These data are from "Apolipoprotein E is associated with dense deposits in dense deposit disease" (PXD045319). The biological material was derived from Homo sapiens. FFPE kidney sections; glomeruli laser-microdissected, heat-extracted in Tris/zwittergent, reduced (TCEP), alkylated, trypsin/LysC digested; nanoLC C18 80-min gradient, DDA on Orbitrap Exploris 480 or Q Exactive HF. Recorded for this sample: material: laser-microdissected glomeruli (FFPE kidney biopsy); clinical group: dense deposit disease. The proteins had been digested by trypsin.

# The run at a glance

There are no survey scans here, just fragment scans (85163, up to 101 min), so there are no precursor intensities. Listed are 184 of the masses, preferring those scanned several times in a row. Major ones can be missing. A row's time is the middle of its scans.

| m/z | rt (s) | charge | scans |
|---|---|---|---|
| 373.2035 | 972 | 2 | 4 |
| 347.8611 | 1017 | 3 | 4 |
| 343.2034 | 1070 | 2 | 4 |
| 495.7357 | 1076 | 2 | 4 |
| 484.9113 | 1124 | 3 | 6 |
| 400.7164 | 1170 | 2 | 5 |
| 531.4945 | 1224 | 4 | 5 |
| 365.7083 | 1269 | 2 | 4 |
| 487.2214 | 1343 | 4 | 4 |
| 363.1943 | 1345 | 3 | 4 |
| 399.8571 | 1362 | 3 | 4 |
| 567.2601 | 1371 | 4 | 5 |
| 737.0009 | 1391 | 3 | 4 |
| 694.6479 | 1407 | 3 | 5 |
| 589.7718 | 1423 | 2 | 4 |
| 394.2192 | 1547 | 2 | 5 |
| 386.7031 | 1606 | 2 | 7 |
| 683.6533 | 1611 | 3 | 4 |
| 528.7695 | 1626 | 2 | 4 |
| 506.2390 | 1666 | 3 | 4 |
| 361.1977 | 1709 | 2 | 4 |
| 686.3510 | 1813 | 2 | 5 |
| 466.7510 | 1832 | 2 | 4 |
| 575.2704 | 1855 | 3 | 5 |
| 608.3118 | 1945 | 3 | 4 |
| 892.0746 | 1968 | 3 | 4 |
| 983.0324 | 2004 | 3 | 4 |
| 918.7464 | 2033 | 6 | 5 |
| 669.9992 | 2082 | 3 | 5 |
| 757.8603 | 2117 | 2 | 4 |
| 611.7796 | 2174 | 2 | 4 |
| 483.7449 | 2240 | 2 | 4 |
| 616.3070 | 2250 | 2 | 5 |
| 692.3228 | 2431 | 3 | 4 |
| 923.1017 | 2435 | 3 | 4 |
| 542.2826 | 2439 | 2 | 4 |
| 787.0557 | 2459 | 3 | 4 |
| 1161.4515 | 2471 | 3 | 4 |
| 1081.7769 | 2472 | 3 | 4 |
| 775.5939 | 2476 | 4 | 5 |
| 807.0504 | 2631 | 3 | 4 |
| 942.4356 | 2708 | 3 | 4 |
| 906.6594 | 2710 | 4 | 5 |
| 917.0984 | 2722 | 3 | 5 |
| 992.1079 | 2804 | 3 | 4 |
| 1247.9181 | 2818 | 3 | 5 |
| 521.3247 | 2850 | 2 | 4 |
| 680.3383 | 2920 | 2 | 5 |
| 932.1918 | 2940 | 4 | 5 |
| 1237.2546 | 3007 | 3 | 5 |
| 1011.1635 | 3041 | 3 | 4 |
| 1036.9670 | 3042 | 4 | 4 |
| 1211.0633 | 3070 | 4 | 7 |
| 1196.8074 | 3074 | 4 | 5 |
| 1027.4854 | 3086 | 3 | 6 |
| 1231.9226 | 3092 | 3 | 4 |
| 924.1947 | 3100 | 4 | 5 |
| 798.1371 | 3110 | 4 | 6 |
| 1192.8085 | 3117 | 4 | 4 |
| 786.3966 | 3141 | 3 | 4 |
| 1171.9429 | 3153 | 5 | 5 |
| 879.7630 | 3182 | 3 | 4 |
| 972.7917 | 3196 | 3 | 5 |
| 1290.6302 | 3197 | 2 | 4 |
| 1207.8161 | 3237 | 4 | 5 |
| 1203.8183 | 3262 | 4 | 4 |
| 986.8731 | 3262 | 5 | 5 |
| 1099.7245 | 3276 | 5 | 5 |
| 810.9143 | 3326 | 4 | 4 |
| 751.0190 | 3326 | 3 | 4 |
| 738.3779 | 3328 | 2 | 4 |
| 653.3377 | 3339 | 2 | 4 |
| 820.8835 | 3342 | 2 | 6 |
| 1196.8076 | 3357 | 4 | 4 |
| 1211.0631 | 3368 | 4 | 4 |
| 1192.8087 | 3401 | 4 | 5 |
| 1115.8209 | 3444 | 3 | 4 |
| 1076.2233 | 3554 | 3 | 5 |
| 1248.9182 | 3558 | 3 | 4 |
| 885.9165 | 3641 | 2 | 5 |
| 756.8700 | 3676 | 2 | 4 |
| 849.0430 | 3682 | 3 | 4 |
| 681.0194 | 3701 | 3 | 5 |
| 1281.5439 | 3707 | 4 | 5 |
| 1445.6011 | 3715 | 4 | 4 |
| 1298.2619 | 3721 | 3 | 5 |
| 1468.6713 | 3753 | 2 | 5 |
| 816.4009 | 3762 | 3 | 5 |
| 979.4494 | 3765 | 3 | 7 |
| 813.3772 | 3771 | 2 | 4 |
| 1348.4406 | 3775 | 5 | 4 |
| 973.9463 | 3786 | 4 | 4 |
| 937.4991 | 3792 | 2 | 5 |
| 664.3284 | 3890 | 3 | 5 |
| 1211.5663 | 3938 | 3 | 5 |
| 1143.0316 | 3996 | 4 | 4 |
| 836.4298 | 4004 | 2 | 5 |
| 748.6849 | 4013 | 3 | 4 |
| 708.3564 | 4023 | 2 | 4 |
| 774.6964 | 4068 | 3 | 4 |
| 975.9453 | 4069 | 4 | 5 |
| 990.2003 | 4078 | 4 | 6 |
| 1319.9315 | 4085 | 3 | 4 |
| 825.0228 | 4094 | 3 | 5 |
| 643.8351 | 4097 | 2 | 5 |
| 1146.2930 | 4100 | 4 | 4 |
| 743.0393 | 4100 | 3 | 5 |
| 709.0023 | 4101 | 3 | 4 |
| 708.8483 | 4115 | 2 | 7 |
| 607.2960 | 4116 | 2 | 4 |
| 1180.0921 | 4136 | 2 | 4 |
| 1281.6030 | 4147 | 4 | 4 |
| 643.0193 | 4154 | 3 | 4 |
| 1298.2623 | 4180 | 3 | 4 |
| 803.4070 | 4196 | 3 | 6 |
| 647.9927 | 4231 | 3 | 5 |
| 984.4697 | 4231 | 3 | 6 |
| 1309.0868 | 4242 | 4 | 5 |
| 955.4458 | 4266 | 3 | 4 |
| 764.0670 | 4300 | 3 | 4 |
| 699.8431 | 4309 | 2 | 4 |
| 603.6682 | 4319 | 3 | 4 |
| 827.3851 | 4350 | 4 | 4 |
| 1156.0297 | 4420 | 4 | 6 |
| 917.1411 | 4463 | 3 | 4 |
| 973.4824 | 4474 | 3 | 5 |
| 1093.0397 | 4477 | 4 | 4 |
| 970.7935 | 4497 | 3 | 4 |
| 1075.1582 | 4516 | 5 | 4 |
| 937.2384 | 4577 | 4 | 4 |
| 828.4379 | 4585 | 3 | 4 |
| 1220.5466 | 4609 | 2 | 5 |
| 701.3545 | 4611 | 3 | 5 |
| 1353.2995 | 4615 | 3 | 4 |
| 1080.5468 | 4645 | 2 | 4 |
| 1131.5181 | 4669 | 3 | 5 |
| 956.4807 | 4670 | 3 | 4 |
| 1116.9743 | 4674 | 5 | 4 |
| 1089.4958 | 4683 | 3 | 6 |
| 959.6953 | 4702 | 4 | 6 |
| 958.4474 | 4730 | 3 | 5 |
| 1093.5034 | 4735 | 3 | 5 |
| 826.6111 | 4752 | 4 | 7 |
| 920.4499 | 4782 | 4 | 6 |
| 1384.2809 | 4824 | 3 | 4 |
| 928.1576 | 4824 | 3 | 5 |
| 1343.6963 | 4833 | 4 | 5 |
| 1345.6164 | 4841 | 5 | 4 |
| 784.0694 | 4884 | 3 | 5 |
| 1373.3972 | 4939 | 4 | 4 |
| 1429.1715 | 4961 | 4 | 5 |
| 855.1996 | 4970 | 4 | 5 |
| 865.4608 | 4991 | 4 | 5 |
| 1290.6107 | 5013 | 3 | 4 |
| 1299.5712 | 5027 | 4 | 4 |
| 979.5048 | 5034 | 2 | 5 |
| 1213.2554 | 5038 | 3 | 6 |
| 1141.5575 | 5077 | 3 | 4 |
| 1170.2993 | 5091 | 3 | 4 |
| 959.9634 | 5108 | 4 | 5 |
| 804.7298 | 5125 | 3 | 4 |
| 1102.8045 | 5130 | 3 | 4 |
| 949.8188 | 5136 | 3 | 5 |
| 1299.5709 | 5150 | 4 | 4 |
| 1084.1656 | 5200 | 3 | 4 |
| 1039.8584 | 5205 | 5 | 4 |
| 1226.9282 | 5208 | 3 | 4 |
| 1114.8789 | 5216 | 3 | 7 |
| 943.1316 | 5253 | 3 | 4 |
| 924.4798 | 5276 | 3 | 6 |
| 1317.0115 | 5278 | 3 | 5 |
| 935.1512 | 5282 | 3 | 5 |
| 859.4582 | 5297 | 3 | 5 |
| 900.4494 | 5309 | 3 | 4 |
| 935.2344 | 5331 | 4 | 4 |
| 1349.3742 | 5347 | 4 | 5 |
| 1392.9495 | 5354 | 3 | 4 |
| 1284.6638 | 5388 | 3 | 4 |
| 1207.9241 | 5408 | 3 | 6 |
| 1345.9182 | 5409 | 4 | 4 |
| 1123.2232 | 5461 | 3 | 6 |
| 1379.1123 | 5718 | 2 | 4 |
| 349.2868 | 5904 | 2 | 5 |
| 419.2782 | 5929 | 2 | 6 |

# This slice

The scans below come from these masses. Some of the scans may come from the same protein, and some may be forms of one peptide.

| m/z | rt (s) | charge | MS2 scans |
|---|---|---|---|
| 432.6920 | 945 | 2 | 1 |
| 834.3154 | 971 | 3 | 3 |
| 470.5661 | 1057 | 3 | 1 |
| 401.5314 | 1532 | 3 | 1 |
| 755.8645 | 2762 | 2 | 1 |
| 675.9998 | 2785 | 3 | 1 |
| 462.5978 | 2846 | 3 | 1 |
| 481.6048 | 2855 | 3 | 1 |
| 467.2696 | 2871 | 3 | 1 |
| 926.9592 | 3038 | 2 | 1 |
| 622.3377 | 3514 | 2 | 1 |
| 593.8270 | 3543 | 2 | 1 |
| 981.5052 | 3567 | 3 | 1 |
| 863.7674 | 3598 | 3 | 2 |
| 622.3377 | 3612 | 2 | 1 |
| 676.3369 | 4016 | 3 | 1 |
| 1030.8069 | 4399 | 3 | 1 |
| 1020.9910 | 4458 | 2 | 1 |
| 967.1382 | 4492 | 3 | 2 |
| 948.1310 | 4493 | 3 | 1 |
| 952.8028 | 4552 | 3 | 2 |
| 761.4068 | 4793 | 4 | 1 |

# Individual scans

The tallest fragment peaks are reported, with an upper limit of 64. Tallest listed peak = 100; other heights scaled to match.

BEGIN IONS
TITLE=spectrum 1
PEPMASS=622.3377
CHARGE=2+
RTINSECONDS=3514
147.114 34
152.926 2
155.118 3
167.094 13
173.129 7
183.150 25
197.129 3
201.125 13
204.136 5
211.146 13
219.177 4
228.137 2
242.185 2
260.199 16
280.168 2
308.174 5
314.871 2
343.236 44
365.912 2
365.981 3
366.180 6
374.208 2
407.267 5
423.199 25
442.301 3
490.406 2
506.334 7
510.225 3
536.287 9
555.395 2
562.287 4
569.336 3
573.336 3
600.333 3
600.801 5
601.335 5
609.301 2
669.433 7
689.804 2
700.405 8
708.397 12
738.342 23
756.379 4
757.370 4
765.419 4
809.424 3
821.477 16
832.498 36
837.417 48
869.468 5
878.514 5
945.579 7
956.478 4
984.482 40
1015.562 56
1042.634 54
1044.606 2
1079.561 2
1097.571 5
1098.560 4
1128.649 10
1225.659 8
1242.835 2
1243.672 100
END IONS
Putative IDs:
1) DLH(cam)LSDVFLK	0.75
2) anything else	0.25
Fragment assignments: 147.114 -> y1, 201.125 -> a2, 242.185 -> y2-H2O, 260.199 -> y2, 308.174 -> int LH(cam), 407.267 -> y3, 423.199 -> b3, 506.334 -> y4, 536.287 -> b4, 708.397 -> y6, 738.342 -> b6, 809.424 -> a7, 821.477 -> y7, 837.417 -> b7, 984.482 -> b8, 1015.562 -> y8, 1079.561 -> b9-H2O, 1097.571 -> b9, 1128.649 -> y9, 1243.672 -> parent

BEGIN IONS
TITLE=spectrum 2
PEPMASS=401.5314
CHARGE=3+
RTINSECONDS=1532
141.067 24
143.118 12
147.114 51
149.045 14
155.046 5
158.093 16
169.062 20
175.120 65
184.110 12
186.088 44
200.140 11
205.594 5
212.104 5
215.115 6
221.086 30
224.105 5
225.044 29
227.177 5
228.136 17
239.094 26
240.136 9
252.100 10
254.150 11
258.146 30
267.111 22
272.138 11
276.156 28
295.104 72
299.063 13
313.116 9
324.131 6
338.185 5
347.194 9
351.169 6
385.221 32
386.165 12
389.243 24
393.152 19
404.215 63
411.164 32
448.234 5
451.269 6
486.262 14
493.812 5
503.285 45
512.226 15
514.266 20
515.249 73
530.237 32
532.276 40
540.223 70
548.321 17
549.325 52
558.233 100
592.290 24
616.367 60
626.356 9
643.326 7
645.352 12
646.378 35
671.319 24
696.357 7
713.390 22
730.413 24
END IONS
Putative IDs:
1) HEGSFIQGAEK	0.99
Fragment assignments: 147.114 -> y1, 258.146 -> y2-H2O, 267.111 -> b2, 276.156 -> y2, 324.131 -> b3, 347.194 -> y3, 393.152 -> b4-H2O, 404.215 -> y4, 411.164 -> b4, 514.266 -> y5-H2O, 515.249 -> y5-NH3, 530.237 -> a5, 532.276 -> y5, 540.223 -> b5-H2O, 558.233 -> b5, 643.326 -> a6, 671.319 -> b6

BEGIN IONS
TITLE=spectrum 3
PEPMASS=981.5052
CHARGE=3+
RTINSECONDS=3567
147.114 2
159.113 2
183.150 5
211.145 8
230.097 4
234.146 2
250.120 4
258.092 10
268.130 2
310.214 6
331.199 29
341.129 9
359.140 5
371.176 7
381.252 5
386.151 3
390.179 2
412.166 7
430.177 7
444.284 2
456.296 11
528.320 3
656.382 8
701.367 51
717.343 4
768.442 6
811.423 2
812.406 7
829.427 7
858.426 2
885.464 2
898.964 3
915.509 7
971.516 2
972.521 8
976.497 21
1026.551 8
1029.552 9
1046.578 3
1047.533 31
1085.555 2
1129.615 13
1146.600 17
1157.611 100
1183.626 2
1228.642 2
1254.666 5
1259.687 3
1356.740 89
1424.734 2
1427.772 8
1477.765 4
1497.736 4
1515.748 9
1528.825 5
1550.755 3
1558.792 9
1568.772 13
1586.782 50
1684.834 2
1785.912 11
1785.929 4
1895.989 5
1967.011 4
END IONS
Putative IDs:
1) SVLRPSQFGGQPC(cam)TAPLVAFQPC(cam)IPSK	0.99
Fragment assignments: 147.114 -> y1, 159.113 -> a2, 183.150 -> int PL-CO, 211.145 -> int PL, 230.097 -> int PC(cam)-CO, 234.146 -> y2, 258.092 -> int PC(cam), 310.214 -> int PLV, 331.199 -> y3, 341.129 -> int PC(cam)T-H2O, 359.140 -> int PC(cam)T, 371.176 -> int PC(cam)I, 381.252 -> int APLV, 386.151 -> int QPC(cam), 390.179 -> int QFGG, 430.177 -> int PC(cam)TA, 444.284 -> y4, 456.296 -> b4, 528.320 -> int PLVAF, 656.382 -> int PLVAFQ, 701.367 -> y6, 768.442 -> b7, 811.423 -> y7-H2O, 812.406 -> y7-NH3, 829.427 -> y7, 898.964 -> b17^2, 915.509 -> b8, 972.521 -> b9, 976.497 -> y8, 1029.552 -> b10, 1047.533 -> y9, 1129.615 -> a11, 1146.600 -> y10, 1157.611 -> b11, 1254.666 -> b12, 1259.687 -> y11, 1356.740 -> y12, 1427.772 -> y13, 1497.736 -> b14-H2O, 1515.748 -> b14, 1528.825 -> y14, 1558.792 -> a15, 1568.772 -> b15-H2O, 1586.782 -> b15, 1785.912 -> y16, 1895.989 -> b18, 1967.011 -> b19

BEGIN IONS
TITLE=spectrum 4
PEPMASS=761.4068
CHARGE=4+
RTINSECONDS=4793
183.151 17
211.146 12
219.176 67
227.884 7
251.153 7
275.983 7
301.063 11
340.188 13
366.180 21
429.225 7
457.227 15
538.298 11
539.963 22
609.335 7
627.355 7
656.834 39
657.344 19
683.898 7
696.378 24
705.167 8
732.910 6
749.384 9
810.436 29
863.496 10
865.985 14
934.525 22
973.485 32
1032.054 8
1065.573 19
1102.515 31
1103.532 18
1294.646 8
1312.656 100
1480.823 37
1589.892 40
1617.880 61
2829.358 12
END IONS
Putative IDs: unassigned

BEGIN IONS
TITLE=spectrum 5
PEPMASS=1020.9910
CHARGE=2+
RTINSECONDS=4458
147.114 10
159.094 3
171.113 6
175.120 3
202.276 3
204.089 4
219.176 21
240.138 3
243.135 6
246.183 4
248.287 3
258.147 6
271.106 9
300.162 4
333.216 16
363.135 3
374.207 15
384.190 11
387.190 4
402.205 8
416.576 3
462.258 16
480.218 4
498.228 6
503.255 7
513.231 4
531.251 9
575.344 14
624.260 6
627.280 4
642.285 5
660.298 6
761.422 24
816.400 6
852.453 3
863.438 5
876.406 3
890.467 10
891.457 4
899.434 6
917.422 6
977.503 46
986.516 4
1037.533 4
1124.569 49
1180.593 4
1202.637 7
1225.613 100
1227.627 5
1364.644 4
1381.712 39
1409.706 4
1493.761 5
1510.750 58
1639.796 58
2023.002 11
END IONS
Putative IDs:
1) GSSGLEEK(fo)TFSEWLESVK	0.90
Fragment assignments: 147.114 -> y1, 159.094 -> imm W, 171.113 -> int GL, 240.138 -> int K(fo)T-H2O, 243.135 -> int LE, 246.183 -> y2, 258.147 -> int K(fo)T, 271.106 -> b4-H2O, 333.216 -> y3, 374.207 -> a5, 384.190 -> b5-H2O, 387.190 -> int EK(fo)T, 402.205 -> b5, 462.258 -> y4, 513.231 -> b6-H2O, 531.251 -> b6, 575.344 -> y5, 642.285 -> b7-H2O, 660.298 -> b7, 761.422 -> y6, 890.467 -> y7, 917.422 -> b9, 977.503 -> y8, 1124.569 -> y9, 1225.613 -> y10, 1381.712 -> y11, 1510.750 -> y12, 1639.796 -> y13

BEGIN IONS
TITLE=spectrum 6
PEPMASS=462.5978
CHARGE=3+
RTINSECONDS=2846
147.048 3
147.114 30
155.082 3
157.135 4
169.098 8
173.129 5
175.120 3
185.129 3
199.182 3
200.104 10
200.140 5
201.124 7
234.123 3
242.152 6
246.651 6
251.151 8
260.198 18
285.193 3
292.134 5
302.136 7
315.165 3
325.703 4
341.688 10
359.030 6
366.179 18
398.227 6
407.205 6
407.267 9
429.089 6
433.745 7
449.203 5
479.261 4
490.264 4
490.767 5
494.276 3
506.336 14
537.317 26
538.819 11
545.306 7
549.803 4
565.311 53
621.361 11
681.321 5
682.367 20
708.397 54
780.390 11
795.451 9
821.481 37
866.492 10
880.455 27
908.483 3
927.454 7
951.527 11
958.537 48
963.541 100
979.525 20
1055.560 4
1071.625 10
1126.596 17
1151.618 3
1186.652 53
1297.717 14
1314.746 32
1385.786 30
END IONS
Putative IDs:
1) AKDLHLSDVFLK	0.99
Fragment assignments: 147.114 -> y1, 173.129 -> int LS-CO, 200.140 -> b2, 201.124 -> int LS, 251.151 -> int LH, 260.198 -> y2, 302.136 -> int SDV, 315.165 -> b3, 366.179 -> int DLH, 407.267 -> y3, 449.203 -> int SDVF, 479.261 -> int DLHL, 490.264 -> b9^2, 494.276 -> int KDLH, 506.336 -> y4, 537.317 -> a5, 565.311 -> b5, 621.361 -> y5, 708.397 -> y6, 821.481 -> y7, 880.455 -> b8, 951.527 -> a9, 958.537 -> y8, 979.525 -> b9, 1071.625 -> y9, 1126.596 -> b10, 1186.652 -> y10, 1297.717 -> y11-NH3, 1314.746 -> y11, 1385.786 -> parent

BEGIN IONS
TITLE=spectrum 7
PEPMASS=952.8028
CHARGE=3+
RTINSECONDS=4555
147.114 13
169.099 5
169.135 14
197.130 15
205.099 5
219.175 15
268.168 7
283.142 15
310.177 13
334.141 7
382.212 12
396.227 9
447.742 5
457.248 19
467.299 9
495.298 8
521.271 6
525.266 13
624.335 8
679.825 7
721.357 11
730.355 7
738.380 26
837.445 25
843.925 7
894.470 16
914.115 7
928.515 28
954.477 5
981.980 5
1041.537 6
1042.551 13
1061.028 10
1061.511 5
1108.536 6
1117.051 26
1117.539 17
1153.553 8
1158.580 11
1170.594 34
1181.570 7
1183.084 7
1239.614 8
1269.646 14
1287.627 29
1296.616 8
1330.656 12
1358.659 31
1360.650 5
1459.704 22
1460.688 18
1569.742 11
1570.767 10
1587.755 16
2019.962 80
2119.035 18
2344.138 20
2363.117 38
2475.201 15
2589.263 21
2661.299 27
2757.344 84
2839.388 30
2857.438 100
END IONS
Putative IDs:
1) VPANLENVGFEVQTAEDDLK(me)TDFYK	0.75
2) VPANLENVGFEVQTAEDDLKTD(me)FYK	0.10
3) anything else	0.15
These differ only in where the modification sits.
Fragment assignments (top candidate): 147.114 -> y1, 169.099 -> int PA, 169.135 -> a2, 197.130 -> b2, 205.099 -> int GF, 268.168 -> b3, 283.142 -> int PAN, 310.177 -> y2, 334.141 -> int GFE, 382.212 -> b4, 396.227 -> int PANL, 457.248 -> y3, 467.299 -> a5, 495.298 -> b5, 624.335 -> b6, 679.825 -> y11^2, 721.357 -> b7-NH3, 730.355 -> y12^2, 738.380 -> b7, 837.445 -> b8, 843.925 -> y14^2, 894.470 -> b9, 928.515 -> y7, 981.980 -> y16^2, 1041.537 -> b10, 1108.536 -> y19-NH3^2, 1117.051 -> y19^2, 1153.553 -> b11-NH3, 1158.580 -> y9, 1170.594 -> b11, 1181.570 -> y20^2, 1269.646 -> b12, 1287.627 -> y10, 1330.656 -> y23^2, 1358.659 -> y11, 1459.704 -> y12, 1569.742 -> y13-H2O, 1570.767 -> y13-NH3, 1587.755 -> y13, 2019.962 -> y17, 2119.035 -> y18, 2344.138 -> y20-H2O, 2475.201 -> y21, 2589.263 -> y22, 2757.344 -> y24

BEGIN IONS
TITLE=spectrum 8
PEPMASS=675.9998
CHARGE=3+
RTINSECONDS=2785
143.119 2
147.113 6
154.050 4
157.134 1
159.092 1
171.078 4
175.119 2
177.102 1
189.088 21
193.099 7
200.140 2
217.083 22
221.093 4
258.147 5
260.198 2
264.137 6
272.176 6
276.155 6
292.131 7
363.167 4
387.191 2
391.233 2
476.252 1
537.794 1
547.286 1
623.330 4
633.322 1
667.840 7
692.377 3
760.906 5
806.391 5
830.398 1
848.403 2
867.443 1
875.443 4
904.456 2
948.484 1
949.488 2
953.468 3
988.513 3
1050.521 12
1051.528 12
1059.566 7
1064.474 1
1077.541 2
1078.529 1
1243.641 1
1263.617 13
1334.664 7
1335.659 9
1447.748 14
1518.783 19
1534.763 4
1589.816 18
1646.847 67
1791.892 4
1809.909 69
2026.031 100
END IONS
Putative IDs:
1) SEYGAALAWEK(me)GSSGLEEK	0.75
2) SEYGAALAWE(me)KGSSGLEEK	0.15
These differ only in where the modification sits.
Fragment assignments (top candidate): 147.113 -> y1, 159.092 -> imm W, 189.088 -> a2, 193.099 -> int YG-CO, 200.140 -> int K(me)G, 217.083 -> b2, 221.093 -> int YG, 258.147 -> y2-H2O, 276.155 -> y2, 292.131 -> int YGA, 363.167 -> int YGAA, 387.191 -> y3-H2O, 667.840 -> y12^2, 806.391 -> y8, 1077.541 -> y10, 1263.617 -> y11, 1334.664 -> y12, 1335.659 -> y12 13C, 1447.748 -> y13, 1518.783 -> y14, 1589.816 -> y15, 1646.847 -> y16, 1791.892 -> y17-H2O, 1809.909 -> y17

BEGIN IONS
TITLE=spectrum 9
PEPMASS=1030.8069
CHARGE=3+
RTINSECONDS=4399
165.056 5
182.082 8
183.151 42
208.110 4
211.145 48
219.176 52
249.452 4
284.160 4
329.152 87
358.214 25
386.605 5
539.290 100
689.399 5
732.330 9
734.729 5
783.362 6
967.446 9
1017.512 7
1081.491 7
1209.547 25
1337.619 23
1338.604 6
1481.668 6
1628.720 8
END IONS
Putative IDs:
1) DLTSLGHNENQQGSFSSQGGSSFSVPIFY	0.90
Fragment assignments: 182.082 -> y1, 183.151 -> int PI-CO, 211.145 -> int PI, 284.160 -> int SVP, 329.152 -> y2, 358.214 -> int PIF, 539.290 -> y4, 732.330 -> b14-H2O^2, 967.446 -> b9, 1081.491 -> b10, 1209.547 -> b11, 1337.619 -> b12, 1481.668 -> b14, 1628.720 -> b15

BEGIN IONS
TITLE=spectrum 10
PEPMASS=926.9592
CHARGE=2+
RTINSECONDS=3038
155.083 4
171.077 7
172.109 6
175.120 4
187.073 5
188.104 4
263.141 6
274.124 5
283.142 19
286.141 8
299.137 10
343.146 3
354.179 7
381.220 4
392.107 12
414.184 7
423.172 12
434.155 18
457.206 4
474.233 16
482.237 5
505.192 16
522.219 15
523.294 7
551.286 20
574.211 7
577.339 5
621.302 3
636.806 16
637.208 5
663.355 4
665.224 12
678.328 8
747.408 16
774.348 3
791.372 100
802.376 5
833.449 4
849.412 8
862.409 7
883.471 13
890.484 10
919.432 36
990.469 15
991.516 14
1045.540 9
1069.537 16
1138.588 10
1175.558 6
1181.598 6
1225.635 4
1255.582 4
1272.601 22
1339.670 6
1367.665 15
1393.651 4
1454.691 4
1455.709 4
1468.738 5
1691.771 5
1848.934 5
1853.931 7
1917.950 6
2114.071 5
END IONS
Putative IDs:
1) GEVLDNSFTGGIC(cam)K(fo)TVK	0.20
2) GEVLDNSFTGGIC(cam)KTVK(fo)	0.20
3) anything else	0.60
These differ only in where the modification sits.
Fragment assignments (top candidate): 187.073 -> b2, 286.141 -> b3, 381.220 -> b4-H2O, 663.355 -> y5, 833.449 -> y7, 862.409 -> b8, 890.484 -> y8, 991.516 -> y9, 1138.588 -> y10, 1225.635 -> y11, 1339.670 -> y12, 1454.691 -> y13

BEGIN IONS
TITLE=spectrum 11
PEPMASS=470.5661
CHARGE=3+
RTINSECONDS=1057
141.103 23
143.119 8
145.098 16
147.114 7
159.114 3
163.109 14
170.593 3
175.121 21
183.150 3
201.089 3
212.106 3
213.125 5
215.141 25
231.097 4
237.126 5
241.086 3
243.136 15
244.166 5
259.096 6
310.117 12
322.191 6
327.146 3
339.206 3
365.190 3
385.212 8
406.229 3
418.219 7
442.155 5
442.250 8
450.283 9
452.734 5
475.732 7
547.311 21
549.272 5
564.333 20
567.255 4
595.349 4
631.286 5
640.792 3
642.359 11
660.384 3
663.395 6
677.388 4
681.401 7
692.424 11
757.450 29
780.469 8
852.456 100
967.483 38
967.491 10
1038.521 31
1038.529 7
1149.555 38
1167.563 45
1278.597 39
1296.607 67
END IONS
Putative IDs:
1) IEEADC(cam)KNKFR	0.99
Fragment assignments: 175.121 -> y1, 201.089 -> int EA, 215.141 -> a2, 231.097 -> int EE-CO, 241.086 -> int EE-H2O, 243.136 -> b2, 259.096 -> int EE, 322.191 -> y2, 418.219 -> y6-NH3^2, 450.283 -> y3, 475.732 -> y7-NH3^2, 564.333 -> y4, 692.424 -> y5, 852.456 -> y6, 967.483 -> y7, 1038.521 -> y8, 1149.555 -> y9-H2O, 1167.563 -> y9, 1278.597 -> y10-H2O, 1296.607 -> y10

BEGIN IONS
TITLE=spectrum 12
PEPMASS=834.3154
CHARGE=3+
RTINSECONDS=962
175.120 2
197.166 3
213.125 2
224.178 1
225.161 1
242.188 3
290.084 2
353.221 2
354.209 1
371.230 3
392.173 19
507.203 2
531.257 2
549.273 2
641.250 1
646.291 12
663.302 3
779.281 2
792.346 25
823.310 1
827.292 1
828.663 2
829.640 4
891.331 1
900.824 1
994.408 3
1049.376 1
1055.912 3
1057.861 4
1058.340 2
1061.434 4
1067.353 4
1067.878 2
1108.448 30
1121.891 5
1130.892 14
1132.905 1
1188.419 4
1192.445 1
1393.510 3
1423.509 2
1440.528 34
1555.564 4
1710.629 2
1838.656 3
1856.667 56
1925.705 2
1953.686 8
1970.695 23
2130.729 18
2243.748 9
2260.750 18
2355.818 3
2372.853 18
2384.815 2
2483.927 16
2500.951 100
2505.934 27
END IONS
Putative IDs:
1) KLEC(cam)N(deam)GENDC(cam)GDNSDERDC(cam)GR	0.98
Fragment assignments: 175.120 -> y1, 224.178 -> b2-H2O, 225.161 -> b2-NH3, 242.188 -> b2, 290.084 -> int EC(cam), 353.221 -> b3-H2O, 371.230 -> b3, 392.173 -> y3, 507.203 -> y4, 531.257 -> b4, 646.291 -> b5, 663.302 -> y5, 792.346 -> y6, 994.408 -> y8, 1061.434 -> b9, 1108.448 -> y9, 1393.510 -> b12, 1423.509 -> y12-NH3, 1440.528 -> y12, 1555.564 -> y13, 1838.656 -> b16, 1970.695 -> y17, 2130.729 -> y18, 2355.818 -> y20-NH3, 2372.853 -> y20, 2500.951 -> parent

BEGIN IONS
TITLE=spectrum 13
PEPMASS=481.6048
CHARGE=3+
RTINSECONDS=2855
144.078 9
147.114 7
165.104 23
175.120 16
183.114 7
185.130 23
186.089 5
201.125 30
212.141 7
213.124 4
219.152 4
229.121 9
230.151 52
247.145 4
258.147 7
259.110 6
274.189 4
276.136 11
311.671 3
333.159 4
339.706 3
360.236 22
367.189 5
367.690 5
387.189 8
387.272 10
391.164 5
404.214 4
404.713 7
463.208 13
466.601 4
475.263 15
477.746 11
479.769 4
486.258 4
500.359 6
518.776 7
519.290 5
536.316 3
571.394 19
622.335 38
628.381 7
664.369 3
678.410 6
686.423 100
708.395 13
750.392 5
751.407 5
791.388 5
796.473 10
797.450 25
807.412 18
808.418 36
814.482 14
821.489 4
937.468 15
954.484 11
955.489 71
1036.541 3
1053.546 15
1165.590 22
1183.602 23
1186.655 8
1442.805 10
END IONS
Compared with scan 6, the neutral mass is about 57.02 Da heavier. Recurring here: that scan's y1, y6, y7 and y10. Shifted by that mass, divided by the ion's charge: that scan's b5 to 622.335, b8 to 937.468, b9 to 1036.541, b9^2 to 518.776, b10 to 1183.602.
Putative IDs:
1) (cam)-AKDLHLSDVFLK	0.55
2) AK(cam)DLHLSDVFLK	0.15
3) anything else	0.30
These differ only in where the modification sits.
Fragment assignments (top candidate): 147.114 -> y1, 311.671 -> b5^2, 479.769 -> y8^2, 518.776 -> b9^2, 536.316 -> y9^2, 622.335 -> b5, 708.395 -> y6, 821.489 -> y7, 937.468 -> b8, 1036.541 -> b9, 1165.590 -> b10-H2O, 1183.602 -> b10, 1186.655 -> y10, 1442.805 -> parent

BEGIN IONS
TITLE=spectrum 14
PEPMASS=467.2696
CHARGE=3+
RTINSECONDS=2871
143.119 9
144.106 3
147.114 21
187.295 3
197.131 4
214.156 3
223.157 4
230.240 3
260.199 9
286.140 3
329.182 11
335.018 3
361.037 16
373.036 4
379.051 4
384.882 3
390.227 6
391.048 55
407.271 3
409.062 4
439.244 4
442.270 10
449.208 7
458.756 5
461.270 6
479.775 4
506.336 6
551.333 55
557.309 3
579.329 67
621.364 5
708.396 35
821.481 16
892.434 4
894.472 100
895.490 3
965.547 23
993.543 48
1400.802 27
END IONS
Compared with scan 6, the neutral mass is about 14.02 Da heavier. Recurring here: that scan's y1, y2, y3, y4, y5, y6 and y7. Moved by the same mass: scan 6's b2 to 214.156, b3 to 329.182, b5 to 579.329, b8 to 894.472, b9 to 993.543.
Putative IDs:
1) AK(me)DLHLSDVFLK	0.85
2) anything else	0.15
Fragment assignments: 147.114 -> y1, 197.131 -> b2-NH3, 214.156 -> b2, 260.199 -> y2, 329.182 -> b3, 390.227 -> b7^2, 407.271 -> y3, 442.270 -> b4, 449.208 -> int SDVF, 461.270 -> parent-H2O^3, 479.775 -> y8^2, 506.336 -> y4, 551.333 -> a5, 579.329 -> b5, 621.364 -> y5, 708.396 -> y6, 821.481 -> y7, 894.472 -> b8, 965.547 -> a9, 993.543 -> b9

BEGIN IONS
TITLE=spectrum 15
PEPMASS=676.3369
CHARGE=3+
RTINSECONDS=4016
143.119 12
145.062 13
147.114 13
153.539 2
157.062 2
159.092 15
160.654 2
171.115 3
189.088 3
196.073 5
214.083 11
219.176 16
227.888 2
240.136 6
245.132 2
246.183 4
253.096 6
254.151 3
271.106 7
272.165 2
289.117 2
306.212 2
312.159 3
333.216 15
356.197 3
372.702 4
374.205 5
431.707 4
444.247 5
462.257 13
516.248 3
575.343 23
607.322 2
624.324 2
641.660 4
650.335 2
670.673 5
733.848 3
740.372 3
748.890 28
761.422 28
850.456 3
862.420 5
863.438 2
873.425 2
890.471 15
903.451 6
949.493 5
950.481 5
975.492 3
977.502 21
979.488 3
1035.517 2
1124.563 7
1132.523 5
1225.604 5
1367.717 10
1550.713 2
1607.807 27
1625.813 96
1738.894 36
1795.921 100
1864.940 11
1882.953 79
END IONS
Against scan 5, this peptide measures about 13.98 Da lighter. Shared peaks include scan 5's y3, y4, y5, y6, y7, y8, y9 and y10. Moved by the same mass: scan 5's b9 to 903.451, y11 to 1367.717, y13 to 1625.813.
Putative IDs:
1) GSSGLEEK(me)TFSEWLESVK	0.85
2) anything else	0.15
Fragment assignments: 143.119 -> int GL-CO, 145.062 -> b2, 147.114 -> y1, 159.092 -> imm W, 171.115 -> int GL, 214.083 -> b3-H2O, 246.183 -> y2, 271.106 -> b4-H2O, 289.117 -> b4, 333.216 -> y3, 372.702 -> y6-NH3^2, 444.247 -> y4-H2O, 462.257 -> y4, 516.248 -> int SEWL, 575.343 -> y5, 670.673 -> parent-NH3^3, 740.372 -> y12-NH3^2, 748.890 -> y12^2, 761.422 -> y6, 890.471 -> y7, 903.451 -> b9, 977.502 -> y8, 1124.563 -> y9, 1225.604 -> y10, 1367.717 -> y11, 1607.807 -> y13-H2O, 1625.813 -> y13, 1738.894 -> y14, 1795.921 -> y15, 1864.940 -> y16-H2O, 1882.953 -> y16

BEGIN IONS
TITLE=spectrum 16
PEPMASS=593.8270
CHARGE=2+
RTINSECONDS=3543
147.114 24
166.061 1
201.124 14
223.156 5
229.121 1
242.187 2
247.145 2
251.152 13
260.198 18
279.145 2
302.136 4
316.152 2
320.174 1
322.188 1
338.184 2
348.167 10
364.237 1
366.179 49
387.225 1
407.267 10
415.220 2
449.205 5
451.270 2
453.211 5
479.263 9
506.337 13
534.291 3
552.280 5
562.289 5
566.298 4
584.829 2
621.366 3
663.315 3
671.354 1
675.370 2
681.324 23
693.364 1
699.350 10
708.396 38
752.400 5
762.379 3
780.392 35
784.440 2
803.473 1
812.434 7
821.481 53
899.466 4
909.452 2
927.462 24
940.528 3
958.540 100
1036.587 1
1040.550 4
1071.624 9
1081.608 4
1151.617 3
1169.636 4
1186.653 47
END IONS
Compared with scan 6, the neutral mass is about 199.13 Da lighter. The peaks in common include scan 6's y2, y3, y4, y5, y6, y7, y8 and y9. Shifted by that mass: that scan's b5 to 366.179 (b3 here), b8 to 681.324 (b6 here), b9 to 780.392 (b7 here), b10 to 927.462 (b8 here).
Putative IDs:
1) DLHLSDVFLK	0.99
Fragment assignments: 147.114 -> y1, 201.124 -> a2, 223.156 -> int LH-CO, 229.121 -> b2, 242.187 -> y2-H2O, 247.145 -> int VF, 251.152 -> int LH, 260.198 -> y2, 302.136 -> int SDV, 316.152 -> int LSD, 338.184 -> a3, 348.167 -> b3-H2O, 364.237 -> int LHL, 366.179 -> b3, 407.267 -> y3, 415.220 -> int LSDV, 449.205 -> int SDVF, 451.270 -> a4, 453.211 -> int HLSD, 479.263 -> b4, 506.337 -> y4, 566.298 -> b5, 584.829 -> parent-H2O^2, 621.366 -> y5, 663.315 -> b6-H2O, 681.324 -> b6, 708.396 -> y6, 752.400 -> a7, 762.379 -> b7-H2O, 780.392 -> b7, 803.473 -> y7-H2O, 821.481 -> y7, 899.466 -> a8, 909.452 -> b8-H2O, 927.462 -> b8, 940.528 -> y8-H2O, 958.540 -> y8, 1040.550 -> b9, 1071.624 -> y9, 1186.653 -> parent

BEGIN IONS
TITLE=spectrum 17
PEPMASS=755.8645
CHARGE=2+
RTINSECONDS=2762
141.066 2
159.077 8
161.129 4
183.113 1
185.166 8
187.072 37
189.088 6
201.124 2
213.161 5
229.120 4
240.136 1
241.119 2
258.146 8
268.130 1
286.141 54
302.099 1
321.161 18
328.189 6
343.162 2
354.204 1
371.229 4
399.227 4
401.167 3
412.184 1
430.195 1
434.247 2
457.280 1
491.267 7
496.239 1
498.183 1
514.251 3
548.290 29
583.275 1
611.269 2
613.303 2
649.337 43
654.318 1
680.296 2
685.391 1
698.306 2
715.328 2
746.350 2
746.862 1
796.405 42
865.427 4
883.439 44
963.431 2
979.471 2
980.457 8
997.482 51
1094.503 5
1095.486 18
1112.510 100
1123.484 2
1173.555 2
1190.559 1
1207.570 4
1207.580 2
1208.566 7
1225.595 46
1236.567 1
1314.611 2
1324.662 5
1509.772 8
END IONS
Putative IDs:
1) GEVLDNSFTGGIC(pam)K	0.75
2) anything else	0.25
Fragment assignments: 159.077 -> a2, 185.166 -> int VL-CO, 187.072 -> b2, 201.124 -> int EV-CO, 213.161 -> int VL, 229.120 -> int EV, 258.146 -> a3, 268.130 -> b3-H2O, 286.141 -> b3, 321.161 -> y2, 328.189 -> int VLD, 343.162 -> int LDN, 371.229 -> a4, 399.227 -> b4, 430.195 -> int LDNS, 434.247 -> y3, 491.267 -> y4, 496.239 -> b5-H2O, 514.251 -> b5, 548.290 -> y5, 611.269 -> b6-NH3, 613.303 -> y11^2, 649.337 -> y6, 654.318 -> y12-NH3^2, 698.306 -> b7-NH3, 715.328 -> b7, 746.862 -> parent-H2O^2, 796.405 -> y7, 865.427 -> y8-H2O, 883.439 -> y8, 979.471 -> y9-H2O, 980.457 -> y9-NH3, 997.482 -> y9, 1094.503 -> y10-H2O, 1095.486 -> y10-NH3, 1112.510 -> y10, 1173.555 -> b12-NH3, 1207.580 -> y11-H2O, 1208.566 -> y11-NH3, 1225.595 -> y11, 1324.662 -> y12

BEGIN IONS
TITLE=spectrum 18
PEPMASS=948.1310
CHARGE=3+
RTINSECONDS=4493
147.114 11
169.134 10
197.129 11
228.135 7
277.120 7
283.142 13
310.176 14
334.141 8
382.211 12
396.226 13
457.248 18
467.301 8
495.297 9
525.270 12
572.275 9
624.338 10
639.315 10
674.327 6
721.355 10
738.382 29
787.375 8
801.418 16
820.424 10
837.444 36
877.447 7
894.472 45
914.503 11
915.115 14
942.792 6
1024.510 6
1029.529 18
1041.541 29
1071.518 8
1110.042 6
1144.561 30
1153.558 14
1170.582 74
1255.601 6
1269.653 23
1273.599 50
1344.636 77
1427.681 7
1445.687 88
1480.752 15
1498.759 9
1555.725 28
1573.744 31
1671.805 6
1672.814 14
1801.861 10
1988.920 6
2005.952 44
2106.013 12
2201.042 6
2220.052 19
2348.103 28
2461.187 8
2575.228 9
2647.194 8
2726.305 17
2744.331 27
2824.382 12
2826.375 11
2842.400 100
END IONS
Putative IDs:
1) VPANLENVGFEVQTAEDDLKTDFYK	0.80
2) PVANLENVGFEVQTAEDDLKTDFYK	0.15
The peaks leave doubt about the order of one residue pair.
Fragment assignments (top candidate): 147.114 -> y1, 169.134 -> a2, 197.129 -> b2, 228.135 -> int NL, 277.120 -> int FE, 283.142 -> int PAN, 310.176 -> y2, 334.141 -> int GFE, 382.211 -> b4, 396.226 -> int PANL, 457.248 -> y3, 467.301 -> a5, 495.297 -> b5, 525.270 -> int PANLE, 572.275 -> y4, 624.338 -> b6, 639.315 -> int PANLEN, 721.355 -> b7-NH3, 738.382 -> b7, 787.375 -> y13^2, 801.418 -> y6, 820.424 -> b8-NH3, 837.444 -> b8, 877.447 -> b9-NH3, 894.472 -> b9, 914.503 -> y7, 915.115 -> y24^3, 1024.510 -> b10-NH3, 1029.529 -> y8, 1041.541 -> b10, 1110.042 -> y19^2, 1144.561 -> y9, 1153.558 -> b11-NH3, 1170.582 -> b11, 1255.601 -> y10-H2O, 1269.653 -> b12, 1273.599 -> y10, 1344.636 -> y11, 1427.681 -> y12-H2O, 1445.687 -> y12, 1480.752 -> b14-H2O, 1498.759 -> b14, 1555.725 -> y13-H2O, 1573.744 -> y13, 1672.814 -> y14, 1801.861 -> y15, 1988.920 -> y17-NH3, 2005.952 -> y17, 2201.042 -> y19-H2O, 2348.103 -> y20, 2461.187 -> y21, 2575.228 -> y22, 2726.305 -> y24-NH3, 2842.400 -> parent

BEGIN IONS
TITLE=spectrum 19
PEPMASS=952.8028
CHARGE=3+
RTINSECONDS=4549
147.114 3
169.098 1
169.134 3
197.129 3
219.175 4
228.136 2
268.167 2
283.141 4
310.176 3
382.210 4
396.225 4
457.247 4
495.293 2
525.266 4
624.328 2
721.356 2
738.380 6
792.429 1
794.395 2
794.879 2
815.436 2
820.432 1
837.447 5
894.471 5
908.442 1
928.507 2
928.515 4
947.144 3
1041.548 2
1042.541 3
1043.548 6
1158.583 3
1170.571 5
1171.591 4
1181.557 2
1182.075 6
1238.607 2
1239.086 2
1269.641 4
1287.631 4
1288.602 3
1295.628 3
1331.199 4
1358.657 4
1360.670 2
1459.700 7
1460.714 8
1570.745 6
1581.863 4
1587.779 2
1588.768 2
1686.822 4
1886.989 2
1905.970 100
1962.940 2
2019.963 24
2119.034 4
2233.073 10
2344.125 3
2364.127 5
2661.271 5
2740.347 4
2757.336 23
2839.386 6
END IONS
Putative IDs:
1) VPANLENVGFEVQTAEDDLK(me)TDFYK	0.75
2) VPANLENVGFEVQTAEDDLKTD(me)FYK	0.10
These differ only in where the modification sits.
Fragment assignments (top candidate): 147.114 -> y1, 169.098 -> int PA, 169.134 -> a2, 197.129 -> b2, 228.136 -> int NL, 268.167 -> b3, 283.141 -> int PAN, 310.176 -> y2, 382.210 -> b4, 396.225 -> int PANL, 457.247 -> y3, 495.293 -> b5, 525.266 -> int PANLE, 624.328 -> b6, 721.356 -> b7-NH3, 738.380 -> b7, 794.395 -> y13^2, 815.436 -> y6, 820.432 -> b8-NH3, 837.447 -> b8, 894.471 -> b9, 908.442 -> y15^2, 928.515 -> y7, 947.144 -> parent-NH3^3, 1041.548 -> b10, 1043.548 -> y8, 1158.583 -> y9, 1170.571 -> b11, 1181.557 -> y20^2, 1269.641 -> b12, 1287.631 -> y10, 1358.657 -> y11, 1459.700 -> y12, 1460.714 -> y12 13C, 1570.745 -> y13-NH3, 1587.779 -> y13, 1686.822 -> y14, 1962.940 -> y16, 2019.963 -> y17, 2119.034 -> y18, 2233.073 -> y19, 2344.125 -> y20-H2O, 2740.347 -> y24-NH3, 2757.336 -> y24

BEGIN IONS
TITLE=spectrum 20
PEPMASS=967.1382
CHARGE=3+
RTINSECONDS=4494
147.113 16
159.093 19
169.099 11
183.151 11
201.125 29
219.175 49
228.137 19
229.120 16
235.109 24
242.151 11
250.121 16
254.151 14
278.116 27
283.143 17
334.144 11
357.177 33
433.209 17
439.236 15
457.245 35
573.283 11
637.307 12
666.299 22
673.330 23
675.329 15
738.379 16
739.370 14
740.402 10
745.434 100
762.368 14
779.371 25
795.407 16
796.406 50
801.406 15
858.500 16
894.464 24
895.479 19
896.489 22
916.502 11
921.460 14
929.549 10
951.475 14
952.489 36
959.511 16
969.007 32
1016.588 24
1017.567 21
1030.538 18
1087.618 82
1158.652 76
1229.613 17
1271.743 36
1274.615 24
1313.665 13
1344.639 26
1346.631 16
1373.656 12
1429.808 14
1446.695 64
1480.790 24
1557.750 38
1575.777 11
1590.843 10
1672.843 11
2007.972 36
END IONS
Putative IDs:
1) (cam)-VPANLENVGFEVQTAEDDLKTDFYK	0.35
2) anything else	0.65
Fragment assignments: 147.113 -> y1, 254.151 -> b2, 439.236 -> b4, 457.245 -> y3, 637.307 -> y10^2, 673.330 -> y5, 795.407 -> b7, 801.406 -> y6, 894.464 -> b8, 896.489 -> y7-H2O, 951.475 -> b9, 1344.639 -> y11, 1672.843 -> y14

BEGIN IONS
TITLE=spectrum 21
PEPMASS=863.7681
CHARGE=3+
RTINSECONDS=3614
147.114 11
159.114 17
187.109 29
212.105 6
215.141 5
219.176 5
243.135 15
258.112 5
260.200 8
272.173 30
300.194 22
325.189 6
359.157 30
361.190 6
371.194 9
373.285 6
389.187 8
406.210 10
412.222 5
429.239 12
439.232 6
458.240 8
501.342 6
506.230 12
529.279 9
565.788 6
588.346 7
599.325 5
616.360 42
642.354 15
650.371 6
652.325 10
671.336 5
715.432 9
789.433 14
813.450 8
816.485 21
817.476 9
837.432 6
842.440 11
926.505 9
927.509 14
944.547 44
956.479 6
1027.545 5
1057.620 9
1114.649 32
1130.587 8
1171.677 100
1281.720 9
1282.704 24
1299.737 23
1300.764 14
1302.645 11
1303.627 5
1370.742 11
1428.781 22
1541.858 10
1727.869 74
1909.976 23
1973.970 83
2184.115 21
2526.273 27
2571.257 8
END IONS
Putative IDs:
1) KYNPIPSVQLM(ox)GN(deam)GFHFLAGEPR	0.70
2) KYNPIP(ox)SVQLMGN(deam)GFHFLAGEPR	0.15
3) anything else	0.15
These differ only in where the modification sits.
Fragment assignments (top candidate): 243.135 -> b4-H2O^2, 258.112 -> int AGE, 272.173 -> y2, 325.189 -> int NPI, 371.194 -> int LAGE, 389.187 -> b3-NH3, 406.210 -> b3, 412.222 -> int PSVQ, 458.240 -> y4, 529.279 -> y5, 565.788 -> y10^2, 599.325 -> b5-NH3, 616.360 -> b5, 642.354 -> y6, 789.433 -> y7, 842.440 -> parent-CH4SO^3, 926.505 -> y8, 1130.587 -> y10, 1302.645 -> y12, 1909.976 -> y18-CH4SO, 1973.970 -> y18, 2184.115 -> y20

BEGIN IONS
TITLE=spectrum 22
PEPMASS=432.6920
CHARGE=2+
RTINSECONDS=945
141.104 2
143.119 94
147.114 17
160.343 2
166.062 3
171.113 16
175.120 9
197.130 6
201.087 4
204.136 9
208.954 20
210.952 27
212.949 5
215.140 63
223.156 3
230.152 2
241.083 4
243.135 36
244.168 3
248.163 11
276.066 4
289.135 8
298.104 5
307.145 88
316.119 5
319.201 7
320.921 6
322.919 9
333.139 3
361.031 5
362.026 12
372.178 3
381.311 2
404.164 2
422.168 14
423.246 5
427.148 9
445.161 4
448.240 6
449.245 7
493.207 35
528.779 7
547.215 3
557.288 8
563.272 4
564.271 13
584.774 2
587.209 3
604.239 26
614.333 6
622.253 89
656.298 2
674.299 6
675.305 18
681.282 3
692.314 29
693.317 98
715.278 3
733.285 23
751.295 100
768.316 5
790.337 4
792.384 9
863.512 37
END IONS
Compared with scan 11, the neutral mass is about 545.31 Da lighter. Recurring here: that scan's b2. Shifted by that mass: scan 11's y5 to 147.114 (y1 here), y6 to 307.145 (y2 here), y7 to 422.168 (y3 here), y8 to 493.207 (y4 here), y9 to 622.253 (y5 here).
Putative IDs:
1) IEEADC(cam)K	0.99
Fragment assignments: 147.114 -> y1, 201.087 -> int EA, 215.140 -> a2, 243.135 -> b2, 276.066 -> int DC(cam), 289.135 -> y2-H2O, 307.145 -> y2, 372.178 -> b3, 404.164 -> y3-H2O, 422.168 -> y3, 445.161 -> int EEAD, 493.207 -> y4, 604.239 -> y5-H2O, 622.253 -> y5, 733.285 -> y6-H2O, 751.295 -> y6
Probably mixed in: AVEDEATK, charge 2, m/z 431.71; its peaks: 171.113 -> b2, 248.163 -> y2, 319.201 -> y3, 448.240 -> y4, 563.272 -> y5, 692.314 -> y6

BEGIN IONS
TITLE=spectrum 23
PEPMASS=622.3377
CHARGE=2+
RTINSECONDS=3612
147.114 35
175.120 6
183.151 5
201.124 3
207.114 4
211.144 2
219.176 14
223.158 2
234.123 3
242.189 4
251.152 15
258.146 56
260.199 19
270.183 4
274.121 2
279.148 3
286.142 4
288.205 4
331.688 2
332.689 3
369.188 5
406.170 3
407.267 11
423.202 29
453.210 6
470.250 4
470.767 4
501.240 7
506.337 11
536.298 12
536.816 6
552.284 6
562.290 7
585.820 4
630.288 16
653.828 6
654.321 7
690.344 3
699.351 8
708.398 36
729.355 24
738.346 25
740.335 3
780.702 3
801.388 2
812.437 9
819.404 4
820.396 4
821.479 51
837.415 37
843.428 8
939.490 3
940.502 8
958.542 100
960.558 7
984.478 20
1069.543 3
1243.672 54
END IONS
Compared with scan 16, the neutral mass is about 57.02 Da heavier. Shared peaks include that scan's y1, y2, y3, y4, y6, y7 and y8. Moved by the same mass: that scan's b2 to 286.142, b3 to 423.202, b6 to 738.346, b7 to 837.415, b8 to 984.478.
Putative IDs:
1) (cam)-DLHLSDVFLK	0.70
2) anything else	0.30
Fragment assignments: 147.114 -> y1, 201.124 -> int LS, 223.158 -> int LH-CO, 242.189 -> y2-H2O, 251.152 -> int LH, 258.146 -> a2, 260.199 -> y2, 286.142 -> b2, 407.267 -> y3, 423.202 -> b3, 453.210 -> int HLSD, 470.767 -> y8-H2O^2, 506.337 -> y4, 708.398 -> y6, 738.346 -> b6, 819.404 -> b7-H2O, 821.479 -> y7, 837.415 -> b7, 958.542 -> y8, 984.478 -> b8, 1243.672 -> parent

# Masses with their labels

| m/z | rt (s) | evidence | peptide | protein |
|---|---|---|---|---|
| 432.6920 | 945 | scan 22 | IEEADC(cam)K | C6 |
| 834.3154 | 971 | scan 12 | KLEC(cam)N(deam)GENDC(cam)GDNSDERDC(cam)GR | C6 |
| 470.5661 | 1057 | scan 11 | IEEADC(cam)KNKFR | C6 |
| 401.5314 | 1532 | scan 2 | HEGSFIQGAEK | C6 |
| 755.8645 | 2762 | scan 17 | GEVLDNSFTGGIC(pam)K (uncertain) | C6, if the peptide is right |
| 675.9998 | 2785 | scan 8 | SEYGAALAWEK(me)GSSGLEEK (site uncertain) | C6 |
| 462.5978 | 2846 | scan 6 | AKDLHLSDVFLK | C6 |
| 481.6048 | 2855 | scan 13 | (cam)-AKDLHLSDVFLK (uncertain) | C6, if the peptide is right |
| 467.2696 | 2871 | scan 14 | AK(me)DLHLSDVFLK | C6 |
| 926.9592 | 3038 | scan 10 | GEVLDNSFTGGIC(cam)K(fo)TVK (only a guess) | C6, if the peptide is right |
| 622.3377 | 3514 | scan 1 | DLH(cam)LSDVFLK (uncertain) | C6, if the peptide is right |
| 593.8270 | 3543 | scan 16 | DLHLSDVFLK | C6 |
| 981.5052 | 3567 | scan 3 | SVLRPSQFGGQPC(cam)TAPLVAFQPC(cam)IPSK | C6 |
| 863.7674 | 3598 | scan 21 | KYNPIPSVQLM(ox)GN(deam)GFHFLAGEPR (site uncertain) | C6 |
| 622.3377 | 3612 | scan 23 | (cam)-DLHLSDVFLK (uncertain) | C6, if the peptide is right |
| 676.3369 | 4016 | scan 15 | GSSGLEEK(me)TFSEWLESVK | C6 |
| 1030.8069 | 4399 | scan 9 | DLTSLGHNENQQGSFSSQGGSSFSVPIFY | C6 |
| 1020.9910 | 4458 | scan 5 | GSSGLEEK(fo)TFSEWLESVK | C6 |
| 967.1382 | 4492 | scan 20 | (cam)-VPANLENVGFEVQTAEDDLKTDFYK (only a guess) | C6, if the peptide is right |
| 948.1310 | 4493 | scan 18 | VPANLENVGFEVQTAEDDLKTDFYK (uncertain) | C6, if the peptide is right |
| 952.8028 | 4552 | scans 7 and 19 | VPANLENVGFEVQTAEDDLK(me)TDFYK (site uncertain) | C6 |
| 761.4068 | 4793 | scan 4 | no label | - |

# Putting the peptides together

- Scans 2, 3, 5, 6, 7, 8, 9, 11, 12, 14, 15, 16, 19, 21 and 22: 12 peptides of Complement component C6 (C6, P13671). These scans cover residues 105-131, 135-145, 155-175, 183-205, 232-285, 329-340, 429-439 and 449-477 of its 934 residues. Scans 1, 10, 13, 17, 18, 20 and 23 may belong here too.